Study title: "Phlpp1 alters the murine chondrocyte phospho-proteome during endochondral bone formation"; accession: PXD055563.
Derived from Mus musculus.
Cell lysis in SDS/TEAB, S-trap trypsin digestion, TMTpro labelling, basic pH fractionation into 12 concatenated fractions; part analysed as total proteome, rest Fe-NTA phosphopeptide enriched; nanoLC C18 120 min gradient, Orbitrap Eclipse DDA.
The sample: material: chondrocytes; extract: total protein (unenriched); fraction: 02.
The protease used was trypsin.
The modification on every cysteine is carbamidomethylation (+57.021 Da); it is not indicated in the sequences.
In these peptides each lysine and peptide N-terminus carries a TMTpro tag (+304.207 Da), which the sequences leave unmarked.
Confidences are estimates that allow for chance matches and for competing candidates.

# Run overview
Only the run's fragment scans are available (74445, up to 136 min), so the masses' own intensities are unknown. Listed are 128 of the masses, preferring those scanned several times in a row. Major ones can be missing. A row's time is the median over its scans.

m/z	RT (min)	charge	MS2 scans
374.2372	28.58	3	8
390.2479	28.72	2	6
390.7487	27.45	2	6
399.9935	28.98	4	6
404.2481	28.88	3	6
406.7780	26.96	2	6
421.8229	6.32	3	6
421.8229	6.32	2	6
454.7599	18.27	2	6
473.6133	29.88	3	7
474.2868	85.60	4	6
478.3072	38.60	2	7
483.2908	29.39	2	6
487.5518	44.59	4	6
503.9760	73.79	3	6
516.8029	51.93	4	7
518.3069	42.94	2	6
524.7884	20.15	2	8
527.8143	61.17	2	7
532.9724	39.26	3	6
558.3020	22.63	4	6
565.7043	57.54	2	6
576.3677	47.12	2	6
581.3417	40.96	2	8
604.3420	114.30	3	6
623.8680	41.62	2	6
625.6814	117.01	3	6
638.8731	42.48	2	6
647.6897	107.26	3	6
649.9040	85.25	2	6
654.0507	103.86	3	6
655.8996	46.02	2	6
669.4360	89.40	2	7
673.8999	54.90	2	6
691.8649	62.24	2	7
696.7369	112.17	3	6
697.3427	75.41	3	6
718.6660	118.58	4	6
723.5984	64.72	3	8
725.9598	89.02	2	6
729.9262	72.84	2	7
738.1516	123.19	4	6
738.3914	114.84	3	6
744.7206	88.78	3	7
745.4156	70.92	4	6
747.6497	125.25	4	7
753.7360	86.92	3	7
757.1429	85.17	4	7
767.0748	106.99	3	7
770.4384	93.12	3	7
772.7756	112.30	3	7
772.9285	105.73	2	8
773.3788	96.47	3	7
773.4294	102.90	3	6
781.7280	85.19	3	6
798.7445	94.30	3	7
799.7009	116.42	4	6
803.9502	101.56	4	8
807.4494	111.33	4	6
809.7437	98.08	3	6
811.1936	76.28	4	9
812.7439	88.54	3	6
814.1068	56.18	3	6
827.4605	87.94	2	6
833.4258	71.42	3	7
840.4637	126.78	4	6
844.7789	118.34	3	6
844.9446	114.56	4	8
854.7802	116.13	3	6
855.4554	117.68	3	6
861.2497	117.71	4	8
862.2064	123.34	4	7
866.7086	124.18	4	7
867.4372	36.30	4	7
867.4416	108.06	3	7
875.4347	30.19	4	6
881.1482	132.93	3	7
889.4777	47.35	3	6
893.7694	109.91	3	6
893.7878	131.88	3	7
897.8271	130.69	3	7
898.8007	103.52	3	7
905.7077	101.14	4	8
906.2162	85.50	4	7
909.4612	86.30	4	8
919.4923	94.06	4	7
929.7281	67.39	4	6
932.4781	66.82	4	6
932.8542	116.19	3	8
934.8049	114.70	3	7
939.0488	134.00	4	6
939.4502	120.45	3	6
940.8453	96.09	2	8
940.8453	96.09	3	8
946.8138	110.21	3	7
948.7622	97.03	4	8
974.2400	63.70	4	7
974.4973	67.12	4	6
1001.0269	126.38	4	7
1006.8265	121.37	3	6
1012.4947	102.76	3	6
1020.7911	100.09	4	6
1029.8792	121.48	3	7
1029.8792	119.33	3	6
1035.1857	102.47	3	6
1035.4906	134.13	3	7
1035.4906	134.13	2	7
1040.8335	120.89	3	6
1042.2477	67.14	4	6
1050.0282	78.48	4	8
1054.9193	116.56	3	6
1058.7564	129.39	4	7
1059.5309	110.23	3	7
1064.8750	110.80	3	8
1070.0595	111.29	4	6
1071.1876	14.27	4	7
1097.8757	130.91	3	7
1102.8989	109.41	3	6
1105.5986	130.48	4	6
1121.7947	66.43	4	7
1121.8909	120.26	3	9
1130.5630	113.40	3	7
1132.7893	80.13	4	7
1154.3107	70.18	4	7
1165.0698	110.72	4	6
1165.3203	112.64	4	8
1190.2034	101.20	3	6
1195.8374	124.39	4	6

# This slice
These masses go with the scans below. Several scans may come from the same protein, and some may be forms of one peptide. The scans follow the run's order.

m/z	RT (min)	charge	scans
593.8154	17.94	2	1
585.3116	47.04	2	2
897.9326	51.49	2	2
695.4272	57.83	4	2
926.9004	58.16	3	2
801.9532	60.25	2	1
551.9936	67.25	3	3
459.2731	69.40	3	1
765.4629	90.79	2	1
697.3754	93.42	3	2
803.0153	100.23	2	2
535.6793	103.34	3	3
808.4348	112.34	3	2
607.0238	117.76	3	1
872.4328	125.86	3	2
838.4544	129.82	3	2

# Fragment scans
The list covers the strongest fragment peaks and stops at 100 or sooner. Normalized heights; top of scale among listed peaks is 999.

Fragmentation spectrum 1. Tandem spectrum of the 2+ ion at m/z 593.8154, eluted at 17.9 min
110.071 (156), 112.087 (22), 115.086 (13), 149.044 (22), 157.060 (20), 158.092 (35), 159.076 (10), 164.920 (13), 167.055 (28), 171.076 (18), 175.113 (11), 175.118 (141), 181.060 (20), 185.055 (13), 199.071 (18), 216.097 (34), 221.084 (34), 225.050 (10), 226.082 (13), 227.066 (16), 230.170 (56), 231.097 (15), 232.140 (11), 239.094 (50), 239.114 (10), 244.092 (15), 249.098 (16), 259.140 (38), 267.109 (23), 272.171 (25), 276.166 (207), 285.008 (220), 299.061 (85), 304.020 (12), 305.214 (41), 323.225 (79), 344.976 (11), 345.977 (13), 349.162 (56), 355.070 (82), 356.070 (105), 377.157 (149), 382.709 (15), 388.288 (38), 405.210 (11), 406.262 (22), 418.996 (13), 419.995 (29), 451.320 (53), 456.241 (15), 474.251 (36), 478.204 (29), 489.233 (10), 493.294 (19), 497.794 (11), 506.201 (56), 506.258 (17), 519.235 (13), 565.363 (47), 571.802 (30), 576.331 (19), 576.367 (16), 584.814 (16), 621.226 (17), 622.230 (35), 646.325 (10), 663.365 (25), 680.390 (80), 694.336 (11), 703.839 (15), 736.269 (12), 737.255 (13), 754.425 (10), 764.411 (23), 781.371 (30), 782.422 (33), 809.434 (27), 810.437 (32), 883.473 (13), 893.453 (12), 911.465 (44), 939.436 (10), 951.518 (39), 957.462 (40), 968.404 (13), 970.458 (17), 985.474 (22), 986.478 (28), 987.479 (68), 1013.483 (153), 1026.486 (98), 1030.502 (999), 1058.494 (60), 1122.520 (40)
Annotation:
175.118 → y1
276.166 → y2
405.210 → y3
506.258 → y4
694.336 → y6
781.371 → y7
406.262 → b1
493.294 → b2
782.422 → b5
911.465 → b6
158.092 → y1-NH3
259.140 → y2-NH3
489.233 → y4-NH3
576.331 → b3-H2O
663.365 → b4-H2O
764.411 → b5-H2O
893.453 → b6-H2O
754.425 → a5
883.473 → a6
584.814 → precursor-H2O^2+
112.087 → imm. R-NH3
305.214 → tag ion
Plausible peptides:
1. TSTSTETR, probability 0.99
From: Ribosomal protein S6 kinase alpha-5 (Rps6ka5, Q8C050)

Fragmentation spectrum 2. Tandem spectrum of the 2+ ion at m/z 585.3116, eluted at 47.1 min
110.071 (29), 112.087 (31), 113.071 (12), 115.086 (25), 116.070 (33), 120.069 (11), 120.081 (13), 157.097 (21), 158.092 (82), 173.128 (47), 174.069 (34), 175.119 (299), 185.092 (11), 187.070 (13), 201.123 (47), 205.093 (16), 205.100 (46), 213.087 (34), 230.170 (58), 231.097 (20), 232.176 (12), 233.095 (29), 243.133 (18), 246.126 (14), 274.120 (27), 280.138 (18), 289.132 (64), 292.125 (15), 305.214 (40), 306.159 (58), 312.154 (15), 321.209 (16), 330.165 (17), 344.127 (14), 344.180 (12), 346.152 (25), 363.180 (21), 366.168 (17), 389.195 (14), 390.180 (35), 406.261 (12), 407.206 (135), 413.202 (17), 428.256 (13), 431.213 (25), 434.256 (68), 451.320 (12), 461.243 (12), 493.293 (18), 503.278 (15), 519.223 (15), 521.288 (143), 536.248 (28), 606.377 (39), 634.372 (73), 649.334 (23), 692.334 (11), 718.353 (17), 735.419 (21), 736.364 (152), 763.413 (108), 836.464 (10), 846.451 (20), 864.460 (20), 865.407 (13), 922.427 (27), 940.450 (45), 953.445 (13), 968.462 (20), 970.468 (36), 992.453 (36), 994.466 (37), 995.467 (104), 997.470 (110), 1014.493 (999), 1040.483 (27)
Annotation:
175.119 → y1
306.159 → y2
407.206 → y3
536.248 → y4
649.334 → y5
736.364 → y6
434.256 → b1
521.288 → b2
634.372 → b3
763.413 → b4
864.460 → b5
158.092 → y1-NH3
289.132 → y2-NH3
389.195 → y3-H2O
390.180 → y3-NH3
519.223 → y4-NH3
718.353 → y6-H2O
503.278 → b2-H2O
846.451 → b5-H2O
406.261 → a1
493.293 → a2
606.377 → a3
735.419 → a4
836.464 → a5
312.154 → int SIE-H2O
330.165 → int SIE
344.180 → int IET
431.213 → int SIET
112.087 → imm. R-NH3
305.214 → tag ion
Plausible peptides:
1. ESIETMR, probability 0.99
From: Transmembrane emp24 domain-containing protein 1 (Tmed1, Q3V009)

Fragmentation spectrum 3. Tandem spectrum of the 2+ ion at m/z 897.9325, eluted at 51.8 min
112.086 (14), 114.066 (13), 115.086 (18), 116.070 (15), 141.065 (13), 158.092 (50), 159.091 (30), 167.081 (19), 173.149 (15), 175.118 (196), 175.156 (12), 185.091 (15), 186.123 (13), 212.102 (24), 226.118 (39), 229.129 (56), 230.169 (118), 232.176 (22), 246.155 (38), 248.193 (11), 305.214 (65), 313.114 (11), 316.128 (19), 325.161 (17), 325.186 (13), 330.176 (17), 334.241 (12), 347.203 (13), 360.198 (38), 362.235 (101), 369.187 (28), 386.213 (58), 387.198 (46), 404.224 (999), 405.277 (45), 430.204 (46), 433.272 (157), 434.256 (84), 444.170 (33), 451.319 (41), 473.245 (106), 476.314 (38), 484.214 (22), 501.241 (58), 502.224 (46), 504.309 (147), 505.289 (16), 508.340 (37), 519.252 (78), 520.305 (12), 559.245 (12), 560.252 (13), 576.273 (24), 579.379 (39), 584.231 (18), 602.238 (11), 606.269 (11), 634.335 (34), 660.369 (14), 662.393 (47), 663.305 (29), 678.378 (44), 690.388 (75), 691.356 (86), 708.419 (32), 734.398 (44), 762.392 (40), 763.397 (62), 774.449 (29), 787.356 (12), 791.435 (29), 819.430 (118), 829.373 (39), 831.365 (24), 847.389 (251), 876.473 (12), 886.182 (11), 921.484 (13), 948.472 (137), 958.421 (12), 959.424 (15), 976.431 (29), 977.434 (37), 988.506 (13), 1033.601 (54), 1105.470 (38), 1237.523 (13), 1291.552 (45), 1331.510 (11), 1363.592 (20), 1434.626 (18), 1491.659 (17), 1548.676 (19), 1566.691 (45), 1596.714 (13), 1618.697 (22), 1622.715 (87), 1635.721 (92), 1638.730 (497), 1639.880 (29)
Annotation:
175.118 → y1
246.155 → y2
347.203 → y3
404.224 → y4
519.252 → y5
576.273 → y6
663.305 → y7
847.389 → y9
976.431 → y10
1105.470 → y11
1291.552 → y12
362.235 → b1
433.272 → b2
504.309 → b3
690.388 → b4
819.430 → b5
948.472 → b6
158.092 → y1-NH3
229.129 → y2-NH3
330.176 → y3-NH3
386.213 → y4-H2O
387.198 → y4-NH3
501.241 → y5-H2O
502.224 → y5-NH3
559.245 → y6-NH3
829.373 → y9-H2O
958.421 → y10-H2O
334.241 → a1
405.277 → a2
476.314 → a3
662.393 → a4
791.435 → a5
167.081 → int PS-H2O
185.091 → int PS
316.128 → int WE
444.170 → int PSSGN[+0.9840]
112.086 → imm. R-NH3
159.091 → imm. W
305.214 → tag ion
Plausible peptides:
1. GAAWEEPSSGN[+0.9840]GTAR, probability 0.99
From: Protein RCC2 (Rcc2, Q8BK67)

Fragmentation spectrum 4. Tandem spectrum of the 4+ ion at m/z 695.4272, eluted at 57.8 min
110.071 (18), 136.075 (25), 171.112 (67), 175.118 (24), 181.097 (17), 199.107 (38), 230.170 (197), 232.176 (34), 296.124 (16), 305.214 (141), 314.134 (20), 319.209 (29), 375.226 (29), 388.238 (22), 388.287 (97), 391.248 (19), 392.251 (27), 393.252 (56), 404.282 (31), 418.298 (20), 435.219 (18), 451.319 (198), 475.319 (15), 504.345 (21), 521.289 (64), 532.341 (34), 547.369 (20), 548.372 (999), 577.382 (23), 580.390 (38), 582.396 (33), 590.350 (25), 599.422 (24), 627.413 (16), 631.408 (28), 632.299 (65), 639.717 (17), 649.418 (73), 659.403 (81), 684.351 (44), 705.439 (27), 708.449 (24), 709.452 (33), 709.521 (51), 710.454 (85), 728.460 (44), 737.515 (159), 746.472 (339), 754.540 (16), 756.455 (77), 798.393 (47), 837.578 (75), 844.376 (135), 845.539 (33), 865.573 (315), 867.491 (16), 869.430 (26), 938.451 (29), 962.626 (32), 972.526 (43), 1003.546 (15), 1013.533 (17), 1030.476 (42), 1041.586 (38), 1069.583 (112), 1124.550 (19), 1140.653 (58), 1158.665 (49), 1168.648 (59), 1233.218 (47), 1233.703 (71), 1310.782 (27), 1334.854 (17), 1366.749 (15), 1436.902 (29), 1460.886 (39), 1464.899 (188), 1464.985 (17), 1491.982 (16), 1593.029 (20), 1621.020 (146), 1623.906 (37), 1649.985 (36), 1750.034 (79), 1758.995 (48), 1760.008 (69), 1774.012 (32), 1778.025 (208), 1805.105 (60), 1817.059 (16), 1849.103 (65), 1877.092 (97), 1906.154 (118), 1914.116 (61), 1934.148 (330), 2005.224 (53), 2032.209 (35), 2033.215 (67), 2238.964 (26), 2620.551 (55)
Annotation:
451.319 → y1
548.372 → y2
649.418 → y3
746.472 → y4
845.539 → y5
1158.665 → y8
1817.059 → y11
1914.116 → y12
737.515 → b1
865.573 → b2
962.626 → b3
1491.982 → b5
1621.020 → b6
1805.105 → b8
1934.148 → b9
2033.215 → b10
631.408 → y3-H2O
728.460 → y4-H2O
1140.653 → y8-H2O
709.521 → a1
837.578 → a2
1593.029 → a6
1906.154 → a9
2005.224 → a10
171.112 → int PT-CO
181.097 → int PT-H2O
199.107 → int PT
296.124 → int EPS-H2O
314.134 → int EPS
627.413 → int PPK
659.403 → int PKE
756.455 → int PPKE
972.526 → int PKEPSE
305.214 → tag ion
Plausible peptides:
1. KQPPKEPSEVPTPK, probability 0.99
From: High mobility group protein HMG-I/HMG-Y (Q3TVP0)

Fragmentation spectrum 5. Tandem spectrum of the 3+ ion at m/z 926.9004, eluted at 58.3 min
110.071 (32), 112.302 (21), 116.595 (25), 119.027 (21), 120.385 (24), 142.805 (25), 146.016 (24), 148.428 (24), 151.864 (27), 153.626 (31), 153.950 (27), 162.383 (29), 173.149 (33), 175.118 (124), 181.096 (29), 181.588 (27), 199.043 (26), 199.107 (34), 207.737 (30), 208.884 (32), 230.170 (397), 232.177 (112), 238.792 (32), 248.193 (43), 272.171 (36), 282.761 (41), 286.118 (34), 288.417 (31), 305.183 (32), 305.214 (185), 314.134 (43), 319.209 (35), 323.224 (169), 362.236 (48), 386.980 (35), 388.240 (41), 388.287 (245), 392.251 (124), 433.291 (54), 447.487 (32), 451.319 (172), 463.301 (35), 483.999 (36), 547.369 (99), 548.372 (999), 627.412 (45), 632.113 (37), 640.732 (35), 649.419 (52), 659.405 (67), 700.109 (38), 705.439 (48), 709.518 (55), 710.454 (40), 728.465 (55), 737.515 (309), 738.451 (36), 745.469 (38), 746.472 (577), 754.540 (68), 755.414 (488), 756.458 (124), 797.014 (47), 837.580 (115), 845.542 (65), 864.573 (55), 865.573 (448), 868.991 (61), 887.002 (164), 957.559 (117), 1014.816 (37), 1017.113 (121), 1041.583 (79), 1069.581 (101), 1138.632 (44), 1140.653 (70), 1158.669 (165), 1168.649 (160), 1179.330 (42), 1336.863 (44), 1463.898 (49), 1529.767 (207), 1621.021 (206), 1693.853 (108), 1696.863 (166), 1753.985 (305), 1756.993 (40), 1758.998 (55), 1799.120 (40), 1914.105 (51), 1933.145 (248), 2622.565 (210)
The same neutral mass as scan 4, in a different charge state. Shared peaks include that scan's b6, y1, y2, y3, y4, y5, y8 and y12.
Annotation:
451.319 → y1
548.372 → y2
649.419 → y3
746.472 → y4
845.542 → y5
1158.669 → y8
1914.105 → y12
957.559 → y12^2+
737.515 → b1
865.573 → b2
433.291 → b2^2+
1621.021 → b6
1017.113 → b10^2+
728.465 → y4-H2O
1140.653 → y8-H2O
709.518 → a1
837.580 → a2
314.134 → int EPS
627.412 → int PPK
659.405 → int PKE
756.458 → int PPKE
305.214 → tag ion
Plausible peptides:
1. KQPPKEPSEVPTPK, probability 0.99
From: High mobility group protein HMG-I/HMG-Y (Q3TVP0)

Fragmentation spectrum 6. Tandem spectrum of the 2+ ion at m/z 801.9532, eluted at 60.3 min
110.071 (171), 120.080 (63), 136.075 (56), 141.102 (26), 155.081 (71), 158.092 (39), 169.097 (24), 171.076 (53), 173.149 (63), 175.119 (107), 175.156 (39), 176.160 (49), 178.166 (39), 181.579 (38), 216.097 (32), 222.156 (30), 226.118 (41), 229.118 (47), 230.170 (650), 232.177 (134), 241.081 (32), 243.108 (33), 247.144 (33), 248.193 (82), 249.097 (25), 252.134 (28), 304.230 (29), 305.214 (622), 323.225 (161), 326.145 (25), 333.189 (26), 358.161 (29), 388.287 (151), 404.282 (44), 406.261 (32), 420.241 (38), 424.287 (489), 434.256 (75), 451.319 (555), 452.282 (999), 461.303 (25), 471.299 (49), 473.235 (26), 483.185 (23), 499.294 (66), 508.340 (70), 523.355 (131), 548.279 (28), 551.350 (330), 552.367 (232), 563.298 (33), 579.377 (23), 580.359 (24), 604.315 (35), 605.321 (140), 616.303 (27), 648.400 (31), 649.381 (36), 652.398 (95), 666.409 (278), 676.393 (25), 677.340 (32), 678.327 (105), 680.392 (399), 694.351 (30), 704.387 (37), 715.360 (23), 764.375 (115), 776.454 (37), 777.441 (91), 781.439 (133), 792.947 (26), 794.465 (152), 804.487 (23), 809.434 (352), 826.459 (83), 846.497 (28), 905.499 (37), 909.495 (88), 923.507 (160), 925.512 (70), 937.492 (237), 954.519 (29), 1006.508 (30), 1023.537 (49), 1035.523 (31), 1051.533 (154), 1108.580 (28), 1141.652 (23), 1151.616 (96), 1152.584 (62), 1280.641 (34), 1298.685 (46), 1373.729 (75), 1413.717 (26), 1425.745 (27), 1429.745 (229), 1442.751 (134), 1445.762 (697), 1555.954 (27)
Annotation:
451.319 → y1
552.367 → y2
666.409 → y3
794.465 → y4
923.507 → y5
1151.616 → y7
452.282 → b1
551.350 → b2
680.392 → b3
809.434 → b4
937.492 → b5
1051.533 → b6
1152.584 → b7
648.400 → y3-H2O
649.381 → y3-NH3
776.454 → y4-H2O
777.441 → y4-NH3
905.499 → y5-H2O
1035.523 → y6-NH3
424.287 → a1
523.355 → a2
652.398 → a3
781.439 → a4
909.495 → a5
1023.537 → a6
792.947 → precursor-H2O^2+
216.097 → int NT
229.118 → int VE
243.108 → int QN
358.161 → int VEE
120.080 → imm. F
305.214 → tag ion
Plausible peptides:
1. FVEEQNTK, probability 0.99
From: Synapse-associated protein 1 (Syap1, Q9D5V6)

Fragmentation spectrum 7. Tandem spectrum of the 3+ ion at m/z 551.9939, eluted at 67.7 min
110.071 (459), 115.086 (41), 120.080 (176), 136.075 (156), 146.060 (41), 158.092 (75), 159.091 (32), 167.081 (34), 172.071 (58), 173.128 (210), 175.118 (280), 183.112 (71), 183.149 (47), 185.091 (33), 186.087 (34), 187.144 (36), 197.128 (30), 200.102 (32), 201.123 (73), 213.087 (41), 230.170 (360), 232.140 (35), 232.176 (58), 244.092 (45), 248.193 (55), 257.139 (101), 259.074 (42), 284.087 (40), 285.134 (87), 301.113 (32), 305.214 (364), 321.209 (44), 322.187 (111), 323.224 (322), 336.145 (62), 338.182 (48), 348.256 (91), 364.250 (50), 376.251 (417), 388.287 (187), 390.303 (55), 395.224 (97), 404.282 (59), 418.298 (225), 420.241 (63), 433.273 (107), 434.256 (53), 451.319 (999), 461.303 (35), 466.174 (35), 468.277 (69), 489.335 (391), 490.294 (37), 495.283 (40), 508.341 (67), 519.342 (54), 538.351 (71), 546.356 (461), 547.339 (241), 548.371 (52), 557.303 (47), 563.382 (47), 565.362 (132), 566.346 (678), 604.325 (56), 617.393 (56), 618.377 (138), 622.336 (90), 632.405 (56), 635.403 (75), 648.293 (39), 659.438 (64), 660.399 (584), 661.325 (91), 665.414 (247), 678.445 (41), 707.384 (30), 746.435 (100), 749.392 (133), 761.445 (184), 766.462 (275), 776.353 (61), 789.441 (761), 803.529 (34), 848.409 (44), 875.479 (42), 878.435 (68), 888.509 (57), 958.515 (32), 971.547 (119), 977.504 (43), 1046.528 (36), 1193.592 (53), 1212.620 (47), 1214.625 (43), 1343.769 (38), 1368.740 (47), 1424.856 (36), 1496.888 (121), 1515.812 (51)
Annotation:
451.319 → y1
566.346 → y2
665.414 → y3
766.462 → y4
433.273 → y5^2+
376.251 → b1
489.335 → b2
546.356 → b3
660.399 → b4
789.441 → b5
888.509 → b6
971.547 → b7-H2O
348.256 → a1
632.405 → a4
761.445 → a5
172.071 → int GN
173.128 → int VT-CO
183.112 → int VT-H2O
201.123 → int VT
244.092 → int NE
301.113 → int GNE
305.214 → tag ion
Plausible peptides:
1. AIGNEVTVDK, probability 0.99
From: Cell division cycle protein 16 homolog (Cdc16, Q8R349)

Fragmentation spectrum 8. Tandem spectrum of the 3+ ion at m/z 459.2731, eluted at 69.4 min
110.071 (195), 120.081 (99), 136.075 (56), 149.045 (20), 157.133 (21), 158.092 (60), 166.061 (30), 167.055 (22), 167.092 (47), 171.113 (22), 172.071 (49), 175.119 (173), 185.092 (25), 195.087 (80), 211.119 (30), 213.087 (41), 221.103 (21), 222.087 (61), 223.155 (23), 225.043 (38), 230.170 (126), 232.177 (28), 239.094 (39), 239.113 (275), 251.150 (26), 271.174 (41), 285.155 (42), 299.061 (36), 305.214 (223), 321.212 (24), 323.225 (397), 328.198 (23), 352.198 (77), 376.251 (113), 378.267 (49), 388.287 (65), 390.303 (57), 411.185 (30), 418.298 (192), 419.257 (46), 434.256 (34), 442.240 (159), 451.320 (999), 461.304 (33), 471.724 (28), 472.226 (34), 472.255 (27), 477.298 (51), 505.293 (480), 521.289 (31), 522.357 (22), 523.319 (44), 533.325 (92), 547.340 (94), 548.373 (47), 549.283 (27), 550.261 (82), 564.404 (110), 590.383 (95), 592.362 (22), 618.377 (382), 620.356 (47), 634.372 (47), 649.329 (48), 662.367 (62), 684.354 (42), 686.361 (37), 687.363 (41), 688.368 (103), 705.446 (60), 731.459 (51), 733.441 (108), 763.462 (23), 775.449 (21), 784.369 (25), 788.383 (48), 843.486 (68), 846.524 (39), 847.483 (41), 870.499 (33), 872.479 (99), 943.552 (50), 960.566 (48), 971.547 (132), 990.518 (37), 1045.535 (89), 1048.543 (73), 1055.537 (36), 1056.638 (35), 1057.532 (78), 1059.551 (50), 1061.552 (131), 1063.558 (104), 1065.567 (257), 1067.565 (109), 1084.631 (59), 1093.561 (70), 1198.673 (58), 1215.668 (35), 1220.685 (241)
Annotation: none made
Plausible peptides: unidentified

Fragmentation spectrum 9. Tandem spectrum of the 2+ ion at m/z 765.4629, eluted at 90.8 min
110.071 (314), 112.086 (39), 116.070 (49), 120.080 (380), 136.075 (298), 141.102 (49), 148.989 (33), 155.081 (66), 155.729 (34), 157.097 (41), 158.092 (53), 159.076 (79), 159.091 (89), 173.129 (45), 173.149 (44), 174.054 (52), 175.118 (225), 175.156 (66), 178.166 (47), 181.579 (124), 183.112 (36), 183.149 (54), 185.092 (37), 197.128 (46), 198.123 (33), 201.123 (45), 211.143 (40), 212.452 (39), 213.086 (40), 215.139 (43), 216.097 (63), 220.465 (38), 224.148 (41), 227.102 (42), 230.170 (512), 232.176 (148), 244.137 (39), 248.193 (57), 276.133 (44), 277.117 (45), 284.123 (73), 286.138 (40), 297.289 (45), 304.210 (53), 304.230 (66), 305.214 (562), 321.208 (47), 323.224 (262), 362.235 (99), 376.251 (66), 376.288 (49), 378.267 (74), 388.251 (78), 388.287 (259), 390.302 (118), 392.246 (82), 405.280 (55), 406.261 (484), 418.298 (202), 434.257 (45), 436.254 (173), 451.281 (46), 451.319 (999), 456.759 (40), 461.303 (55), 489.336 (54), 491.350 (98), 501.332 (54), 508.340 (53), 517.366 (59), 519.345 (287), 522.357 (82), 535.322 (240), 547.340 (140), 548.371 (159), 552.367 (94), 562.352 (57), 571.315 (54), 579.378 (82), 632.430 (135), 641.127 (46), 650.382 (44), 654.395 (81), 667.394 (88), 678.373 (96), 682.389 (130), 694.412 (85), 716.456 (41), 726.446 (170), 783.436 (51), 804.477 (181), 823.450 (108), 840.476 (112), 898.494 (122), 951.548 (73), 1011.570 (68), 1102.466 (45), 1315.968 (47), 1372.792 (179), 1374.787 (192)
Annotation:
451.319 → y1
579.378 → y2
726.446 → y3
898.494 → y5
1011.570 → y6
406.261 → b1
519.345 → b2
632.430 → b3
804.477 → b5
951.548 → b6
562.352 → y2-NH3
501.332 → b2-H2O
378.267 → a1
491.350 → a2
286.138 → int LGD
120.080 → imm. F
305.214 → tag ion
Plausible peptides:
1. TILGDFQK, probability 0.98
From: Synapse-associated protein 1 (Syap1, Q9D5V6)

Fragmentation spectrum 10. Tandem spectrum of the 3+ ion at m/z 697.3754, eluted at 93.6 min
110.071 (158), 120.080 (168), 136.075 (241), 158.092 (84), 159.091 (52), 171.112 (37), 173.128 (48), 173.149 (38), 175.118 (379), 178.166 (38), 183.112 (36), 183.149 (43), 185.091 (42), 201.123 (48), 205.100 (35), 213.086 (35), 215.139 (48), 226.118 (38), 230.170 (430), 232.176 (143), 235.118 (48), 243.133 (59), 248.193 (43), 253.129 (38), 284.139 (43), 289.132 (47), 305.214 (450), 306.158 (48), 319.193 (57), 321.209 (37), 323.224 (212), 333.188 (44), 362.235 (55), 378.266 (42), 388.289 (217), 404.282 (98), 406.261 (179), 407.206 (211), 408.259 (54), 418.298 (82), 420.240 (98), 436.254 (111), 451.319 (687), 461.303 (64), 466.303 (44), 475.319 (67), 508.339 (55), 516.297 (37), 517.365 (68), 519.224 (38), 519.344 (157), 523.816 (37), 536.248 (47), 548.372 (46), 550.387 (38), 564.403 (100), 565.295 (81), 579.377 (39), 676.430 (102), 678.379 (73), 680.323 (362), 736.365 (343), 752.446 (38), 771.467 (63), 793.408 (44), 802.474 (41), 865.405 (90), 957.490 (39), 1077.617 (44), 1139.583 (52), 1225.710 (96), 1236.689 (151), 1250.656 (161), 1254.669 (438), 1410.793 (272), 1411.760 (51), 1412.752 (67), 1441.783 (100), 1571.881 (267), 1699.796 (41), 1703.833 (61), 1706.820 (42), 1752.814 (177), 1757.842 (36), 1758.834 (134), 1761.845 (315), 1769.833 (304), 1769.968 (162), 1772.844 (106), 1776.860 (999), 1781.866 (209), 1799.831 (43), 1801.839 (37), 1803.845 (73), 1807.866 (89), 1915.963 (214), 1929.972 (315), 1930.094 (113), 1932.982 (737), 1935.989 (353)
Relative to scan 2, this peptide measures about 920.50 Da heavier. Recurring here: that scan's y1, y2, y3, y4 and y6. Shifted by that mass: that scan's b2 to 1441.783 (b7 here).
Annotation:
175.118 → y1
306.158 → y2
407.206 → y3
536.248 → y4
736.365 → y6
865.405 → y7
1410.793 → y9
436.254 → b1
565.295 → b2
680.323 → b3
793.408 → b4
1225.710 → b5
1441.783 → b7
158.092 → y1-NH3
289.132 → y2-NH3
519.224 → y4-NH3
408.259 → a1
305.214 → tag ion
Plausible peptides:
1. MEDIKESIETMR, probability 0.99
From: Transmembrane emp24 domain-containing protein 1 (Tmed1, Q3V009)

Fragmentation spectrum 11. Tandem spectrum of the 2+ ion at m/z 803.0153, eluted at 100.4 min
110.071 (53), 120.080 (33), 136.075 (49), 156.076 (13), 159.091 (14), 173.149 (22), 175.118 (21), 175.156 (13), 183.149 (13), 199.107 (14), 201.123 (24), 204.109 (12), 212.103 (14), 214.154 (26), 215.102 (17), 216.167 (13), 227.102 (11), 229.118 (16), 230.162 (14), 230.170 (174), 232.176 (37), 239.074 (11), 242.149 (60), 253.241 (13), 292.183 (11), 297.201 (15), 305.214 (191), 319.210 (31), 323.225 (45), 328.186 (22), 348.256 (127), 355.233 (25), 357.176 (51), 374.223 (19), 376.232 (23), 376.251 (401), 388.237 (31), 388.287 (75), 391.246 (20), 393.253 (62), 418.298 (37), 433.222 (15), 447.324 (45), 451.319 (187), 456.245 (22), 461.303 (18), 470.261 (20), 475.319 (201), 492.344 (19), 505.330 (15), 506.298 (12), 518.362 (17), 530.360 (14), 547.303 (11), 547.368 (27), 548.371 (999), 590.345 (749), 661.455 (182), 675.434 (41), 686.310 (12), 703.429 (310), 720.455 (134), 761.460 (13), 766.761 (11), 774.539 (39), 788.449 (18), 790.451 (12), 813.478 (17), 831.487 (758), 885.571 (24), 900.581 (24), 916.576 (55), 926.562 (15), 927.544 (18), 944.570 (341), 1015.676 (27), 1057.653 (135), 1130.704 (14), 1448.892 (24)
Annotation:
451.319 → y1
548.371 → y2
661.455 → y3
774.539 → y4
1015.676 → y6
1130.704 → y7
376.251 → b1
475.319 → b2
590.345 → b3
703.429 → b4
831.487 → b5
944.570 → b6
1057.653 → b7
530.360 → y2-H2O
885.571 → y5-NH3
813.478 → b5-H2O
926.562 → b6-H2O
927.544 → b6-NH3
348.256 → a1
447.324 → a2
675.434 → a4
916.576 → a6
201.123 → int DL-CO
214.154 → int LQ-CO
215.102 → int VD
229.118 → int DL
242.149 → int LQ
328.186 → int VDL
355.233 → int LQI
357.176 → int DLQ
456.245 → int VDLQ
470.261 → int DLQI
305.214 → tag ion
Plausible peptides:
1. AVDLQILPK, probability 0.99
From: Large ribosomal subunit protein eL6 (Rpl6, P47911)

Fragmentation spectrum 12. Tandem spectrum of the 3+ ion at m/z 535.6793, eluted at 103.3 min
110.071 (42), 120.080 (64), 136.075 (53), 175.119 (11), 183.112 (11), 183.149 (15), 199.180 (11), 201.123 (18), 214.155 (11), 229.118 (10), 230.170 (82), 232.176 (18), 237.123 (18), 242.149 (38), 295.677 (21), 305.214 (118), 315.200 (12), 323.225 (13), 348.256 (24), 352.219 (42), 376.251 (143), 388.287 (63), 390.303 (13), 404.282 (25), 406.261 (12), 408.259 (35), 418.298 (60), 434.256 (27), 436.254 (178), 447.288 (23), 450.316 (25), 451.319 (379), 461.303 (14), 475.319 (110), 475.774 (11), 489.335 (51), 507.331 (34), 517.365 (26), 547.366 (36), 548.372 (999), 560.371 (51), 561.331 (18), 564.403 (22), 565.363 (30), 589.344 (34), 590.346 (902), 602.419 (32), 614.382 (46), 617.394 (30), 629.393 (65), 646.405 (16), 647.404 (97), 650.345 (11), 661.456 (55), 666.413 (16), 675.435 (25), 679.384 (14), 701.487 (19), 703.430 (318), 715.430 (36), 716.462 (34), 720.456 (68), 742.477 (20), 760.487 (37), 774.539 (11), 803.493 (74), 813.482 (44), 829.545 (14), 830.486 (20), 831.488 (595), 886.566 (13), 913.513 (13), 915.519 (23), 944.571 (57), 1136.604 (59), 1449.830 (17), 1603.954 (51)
The same neutral mass as scan 11, at another charge, but 3 min later. Recurring here: scan 11's b3, b4, b5, b6, y1, y2, y3 and y4.
Annotation:
451.319 → y1
548.372 → y2
661.456 → y3
774.539 → y4
376.251 → b1
475.319 → b2
590.346 → b3
703.430 → b4
831.488 → b5
944.571 → b6
813.482 → b5-H2O
348.256 → a1
675.435 → a4
803.493 → a5
201.123 → int DL-CO
214.155 → int LQ-CO
229.118 → int DL
242.149 → int LQ
305.214 → tag ion
Plausible peptides:
1. AVDLQILPK, probability 0.99
From: Large ribosomal subunit protein eL6 (Rpl6, P47911)

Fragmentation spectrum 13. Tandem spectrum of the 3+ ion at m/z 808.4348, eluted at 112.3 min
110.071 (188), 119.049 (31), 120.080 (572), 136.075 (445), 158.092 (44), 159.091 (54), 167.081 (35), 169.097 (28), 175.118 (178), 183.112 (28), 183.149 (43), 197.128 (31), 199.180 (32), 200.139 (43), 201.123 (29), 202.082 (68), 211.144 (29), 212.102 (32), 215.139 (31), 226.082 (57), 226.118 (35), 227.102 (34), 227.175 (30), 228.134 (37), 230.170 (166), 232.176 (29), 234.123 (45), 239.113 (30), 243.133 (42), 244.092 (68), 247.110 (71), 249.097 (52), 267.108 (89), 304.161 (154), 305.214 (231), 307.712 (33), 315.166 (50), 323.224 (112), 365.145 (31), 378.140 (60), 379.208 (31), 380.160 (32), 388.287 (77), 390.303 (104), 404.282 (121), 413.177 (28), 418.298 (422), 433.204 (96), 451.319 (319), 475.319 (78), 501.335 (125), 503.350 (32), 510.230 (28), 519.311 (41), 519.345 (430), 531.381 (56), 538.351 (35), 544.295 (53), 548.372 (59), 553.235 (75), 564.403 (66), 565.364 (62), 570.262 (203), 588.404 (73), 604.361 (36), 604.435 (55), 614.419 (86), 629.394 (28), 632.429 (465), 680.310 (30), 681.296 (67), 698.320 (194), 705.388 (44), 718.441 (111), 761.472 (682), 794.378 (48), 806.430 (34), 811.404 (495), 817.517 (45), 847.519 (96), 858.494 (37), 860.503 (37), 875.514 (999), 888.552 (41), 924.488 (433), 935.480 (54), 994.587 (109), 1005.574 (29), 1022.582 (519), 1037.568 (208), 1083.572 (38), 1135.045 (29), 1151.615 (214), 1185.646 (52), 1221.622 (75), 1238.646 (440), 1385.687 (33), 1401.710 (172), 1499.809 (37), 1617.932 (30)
Annotation:
175.118 → y1
304.161 → y2
433.204 → y3
570.262 → y4
698.320 → y5
811.404 → y6
924.488 → y7
1037.568 → y8
1151.615 → y9
1238.646 → y10
1401.710 → y11
418.298 → b1
519.345 → b2
632.429 → b3
761.472 → b4
875.514 → b5
1022.582 → b6
1185.646 → b7
1499.809 → b10
158.092 → y1-NH3
553.235 → y4-NH3
680.310 → y5-H2O
681.296 → y5-NH3
794.378 → y6-NH3
1221.622 → y10-NH3
501.335 → b2-H2O
614.419 → b3-H2O
858.494 → b5-NH3
390.303 → a1
604.435 → a3
847.519 → a5
994.587 → a6
197.128 → int TL-H2O
199.180 → int LI-CO
200.139 → int NL-CO
202.082 → int SN
215.139 → int TL
226.082 → int EN-H2O
227.175 → int LI
228.134 → int NL
239.113 → int HE-CO
243.133 → int LE
244.092 → int EN
249.097 → int HE-H2O
267.108 → int HE
315.166 → int SNL
365.145 → int YSN
379.208 → int LQH
110.071 → imm. H
120.080 → imm. F
136.075 → imm. Y
305.214 → tag ion
Plausible peptides:
1. LTLENFYSNLILQHEER, probability 0.99
From: Serine/threonine-protein kinase 38-like (Stk38l, Q7TSE6)

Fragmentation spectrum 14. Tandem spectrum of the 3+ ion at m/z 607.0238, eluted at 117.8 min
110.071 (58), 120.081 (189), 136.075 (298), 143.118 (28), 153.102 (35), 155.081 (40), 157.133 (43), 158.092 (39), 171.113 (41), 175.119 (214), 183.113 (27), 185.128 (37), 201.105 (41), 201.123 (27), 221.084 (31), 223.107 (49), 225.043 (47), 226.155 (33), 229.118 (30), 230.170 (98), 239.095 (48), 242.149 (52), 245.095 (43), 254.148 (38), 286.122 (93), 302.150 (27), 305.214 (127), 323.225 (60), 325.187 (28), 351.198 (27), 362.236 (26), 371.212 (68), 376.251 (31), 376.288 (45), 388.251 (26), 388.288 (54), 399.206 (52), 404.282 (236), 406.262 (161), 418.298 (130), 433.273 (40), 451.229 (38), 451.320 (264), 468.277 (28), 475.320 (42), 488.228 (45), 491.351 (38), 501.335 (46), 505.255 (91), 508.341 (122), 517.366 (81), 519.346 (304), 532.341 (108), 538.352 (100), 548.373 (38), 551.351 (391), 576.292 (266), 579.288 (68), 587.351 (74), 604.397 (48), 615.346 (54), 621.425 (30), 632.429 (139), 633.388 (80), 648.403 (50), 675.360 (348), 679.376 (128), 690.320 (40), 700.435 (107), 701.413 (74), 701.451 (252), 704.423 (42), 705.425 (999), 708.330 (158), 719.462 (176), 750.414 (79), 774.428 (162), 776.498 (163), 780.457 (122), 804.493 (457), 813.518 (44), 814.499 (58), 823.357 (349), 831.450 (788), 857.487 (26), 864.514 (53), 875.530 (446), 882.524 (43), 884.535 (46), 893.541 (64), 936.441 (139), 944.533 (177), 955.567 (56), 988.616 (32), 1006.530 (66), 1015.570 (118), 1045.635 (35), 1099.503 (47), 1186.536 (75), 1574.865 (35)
Annotation:
175.119 → y1
505.255 → y4
576.292 → y5
675.360 → y6
774.428 → y7
831.450 → y8
944.533 → y9
1015.570 → y10
404.282 → b1
551.351 → b2
648.403 → b3
705.425 → b4
804.493 → b5
875.530 → b6
988.616 → b7
1045.635 → b8
158.092 → y1-NH3
488.228 → y4-NH3
376.288 → a1
776.498 → a5
143.118 → int VA-CO
155.081 → int PG
157.133 → int AL-CO
171.113 → int VA
185.128 → int AL
242.149 → int ALG
254.148 → int PGV
302.150 → int FPG
325.187 → int PGVA
120.081 → imm. F
305.214 → tag ion
Plausible peptides:
1. VFPGVALGVVACGLR, probability 0.99
From: NADP-dependent malic enzyme (Me1, P06801)

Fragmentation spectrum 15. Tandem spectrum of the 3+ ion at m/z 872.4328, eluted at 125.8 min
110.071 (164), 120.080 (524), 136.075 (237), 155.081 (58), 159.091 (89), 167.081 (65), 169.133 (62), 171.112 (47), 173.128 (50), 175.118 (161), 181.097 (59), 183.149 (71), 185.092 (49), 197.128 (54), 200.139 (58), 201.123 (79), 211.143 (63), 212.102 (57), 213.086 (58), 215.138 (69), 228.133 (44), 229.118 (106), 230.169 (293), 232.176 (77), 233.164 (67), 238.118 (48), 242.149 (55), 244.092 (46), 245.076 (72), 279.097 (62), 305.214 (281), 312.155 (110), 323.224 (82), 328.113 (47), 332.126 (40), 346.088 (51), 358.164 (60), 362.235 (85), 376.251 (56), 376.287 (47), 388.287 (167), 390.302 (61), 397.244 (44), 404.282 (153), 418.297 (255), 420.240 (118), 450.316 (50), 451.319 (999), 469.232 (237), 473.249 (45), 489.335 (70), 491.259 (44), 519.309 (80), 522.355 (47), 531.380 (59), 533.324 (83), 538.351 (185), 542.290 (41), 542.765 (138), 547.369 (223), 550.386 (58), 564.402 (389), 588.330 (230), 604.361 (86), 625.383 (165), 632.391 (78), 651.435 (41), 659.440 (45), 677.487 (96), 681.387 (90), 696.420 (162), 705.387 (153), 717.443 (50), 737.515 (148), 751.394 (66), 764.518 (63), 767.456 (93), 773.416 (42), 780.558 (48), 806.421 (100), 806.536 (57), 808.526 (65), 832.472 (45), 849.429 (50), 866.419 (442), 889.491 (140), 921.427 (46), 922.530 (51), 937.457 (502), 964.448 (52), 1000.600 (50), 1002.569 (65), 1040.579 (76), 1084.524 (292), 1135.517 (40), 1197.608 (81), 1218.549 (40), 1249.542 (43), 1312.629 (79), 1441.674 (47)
Annotation:
451.319 → y1
538.351 → y2
625.383 → y3
696.420 → y4
767.456 → y5
362.235 → b1
588.330 → b3
751.394 → b4
866.419 → b5
937.457 → b6
1084.524 → b7
1197.608 → b8
1312.629 → b9
1441.674 → b10
332.126 → int MEA
120.080 → imm. F
136.075 → imm. Y
305.214 → tag ion
Plausible peptides:
1. GPEYDAFLDEFMEAASSK, probability 0.99
From: NADP-dependent malic enzyme (Me1, P06801)

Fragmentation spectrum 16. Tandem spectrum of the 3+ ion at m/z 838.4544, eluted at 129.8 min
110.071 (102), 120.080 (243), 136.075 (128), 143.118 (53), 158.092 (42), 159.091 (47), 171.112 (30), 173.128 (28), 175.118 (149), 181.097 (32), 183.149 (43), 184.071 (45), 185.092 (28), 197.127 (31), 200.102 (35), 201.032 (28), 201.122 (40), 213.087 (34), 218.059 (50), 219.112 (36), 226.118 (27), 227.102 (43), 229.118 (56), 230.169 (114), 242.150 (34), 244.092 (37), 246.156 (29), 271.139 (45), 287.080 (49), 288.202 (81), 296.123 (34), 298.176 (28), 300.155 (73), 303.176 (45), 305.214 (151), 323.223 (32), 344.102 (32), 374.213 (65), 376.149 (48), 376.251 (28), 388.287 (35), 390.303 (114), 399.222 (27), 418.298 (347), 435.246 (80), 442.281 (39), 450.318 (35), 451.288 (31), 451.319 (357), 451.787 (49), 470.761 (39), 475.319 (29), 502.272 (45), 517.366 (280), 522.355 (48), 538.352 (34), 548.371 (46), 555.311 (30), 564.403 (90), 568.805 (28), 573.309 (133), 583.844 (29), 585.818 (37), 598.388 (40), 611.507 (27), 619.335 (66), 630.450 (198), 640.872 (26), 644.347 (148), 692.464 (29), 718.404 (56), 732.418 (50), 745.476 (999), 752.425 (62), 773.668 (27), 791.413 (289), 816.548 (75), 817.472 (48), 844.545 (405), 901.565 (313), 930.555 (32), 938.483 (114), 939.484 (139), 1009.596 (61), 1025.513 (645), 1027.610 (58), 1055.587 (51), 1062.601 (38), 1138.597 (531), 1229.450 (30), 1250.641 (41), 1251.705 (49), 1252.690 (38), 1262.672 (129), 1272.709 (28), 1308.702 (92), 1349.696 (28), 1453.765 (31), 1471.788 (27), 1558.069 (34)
Annotation:
175.118 → y1
246.156 → y2
303.176 → y3
374.213 → y4
502.272 → y5
573.309 → y6
644.347 → y7
791.413 → y8
938.483 → y9
1025.513 → y10
1138.597 → y11
1308.702 → y13
418.298 → b1
517.366 → b2
630.450 → b3
745.476 → b4
844.545 → b5
901.565 → b6
1262.672 → b10
158.092 → y1-NH3
390.303 → a1
816.548 → a5
143.118 → int GI-CO
171.112 → int GI
173.128 → int LS-CO
200.102 → int AQ
201.122 → int LS
218.059 → int GC
219.112 → int FA
229.118 → int LD
271.139 → int AAQ
120.080 → imm. F
305.214 → tag ion
Plausible peptides:
1. IVLDVGCGSGILSFFAAQAGAR, probability 0.99
From: Histone-arginine methyltransferase CARM1 (Carm1, Q9WVG6)

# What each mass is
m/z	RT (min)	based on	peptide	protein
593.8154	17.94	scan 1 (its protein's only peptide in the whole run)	TSTSTETR	Rps6ka5 (rests on one peptide)
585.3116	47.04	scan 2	ESIETMR	Tmed1
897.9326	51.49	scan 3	GAAWEEPSSGN[+0.9840]GTAR	Rcc2
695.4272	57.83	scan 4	KQPPKEPSEVPTPK	High mobility group protein HMG-I/HMG-Y (Q3TVP0)
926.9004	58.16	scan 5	KQPPKEPSEVPTPK	High mobility group protein HMG-I/HMG-Y (Q3TVP0)
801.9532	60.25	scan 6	FVEEQNTK	Syap1
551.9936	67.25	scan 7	AIGNEVTVDK	Cdc16
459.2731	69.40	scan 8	unlabelled	-
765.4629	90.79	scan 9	TILGDFQK	Syap1
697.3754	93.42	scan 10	MEDIKESIETMR	Tmed1
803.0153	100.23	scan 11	AVDLQILPK	Rpl6
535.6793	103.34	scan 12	AVDLQILPK	Rpl6
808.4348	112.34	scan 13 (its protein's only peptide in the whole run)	LTLENFYSNLILQHEER	Stk38l (rests on one peptide)
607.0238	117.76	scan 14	VFPGVALGVVACGLR	Me1
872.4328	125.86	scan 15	GPEYDAFLDEFMEAASSK	Me1
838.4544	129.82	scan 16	IVLDVGCGSGILSFFAAQAGAR	Carm1

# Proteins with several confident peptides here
- Scans 2 and 10: 2 peptides of Transmembrane emp24 domain-containing protein 1 (Tmed1, Q3V009). These scans cover residues 151-162 of its 227 residues.
- Scans 6 and 9: 2 peptides of Synapse-associated protein 1 (Syap1, Q9D5V6). These scans cover residues 113-120 and 125-132 of its 365 residues.
- Scans 14 and 15: 2 peptides of NADP-dependent malic enzyme (Me1, P06801). These scans cover residues 218-235 and 457-471 of its 572 residues.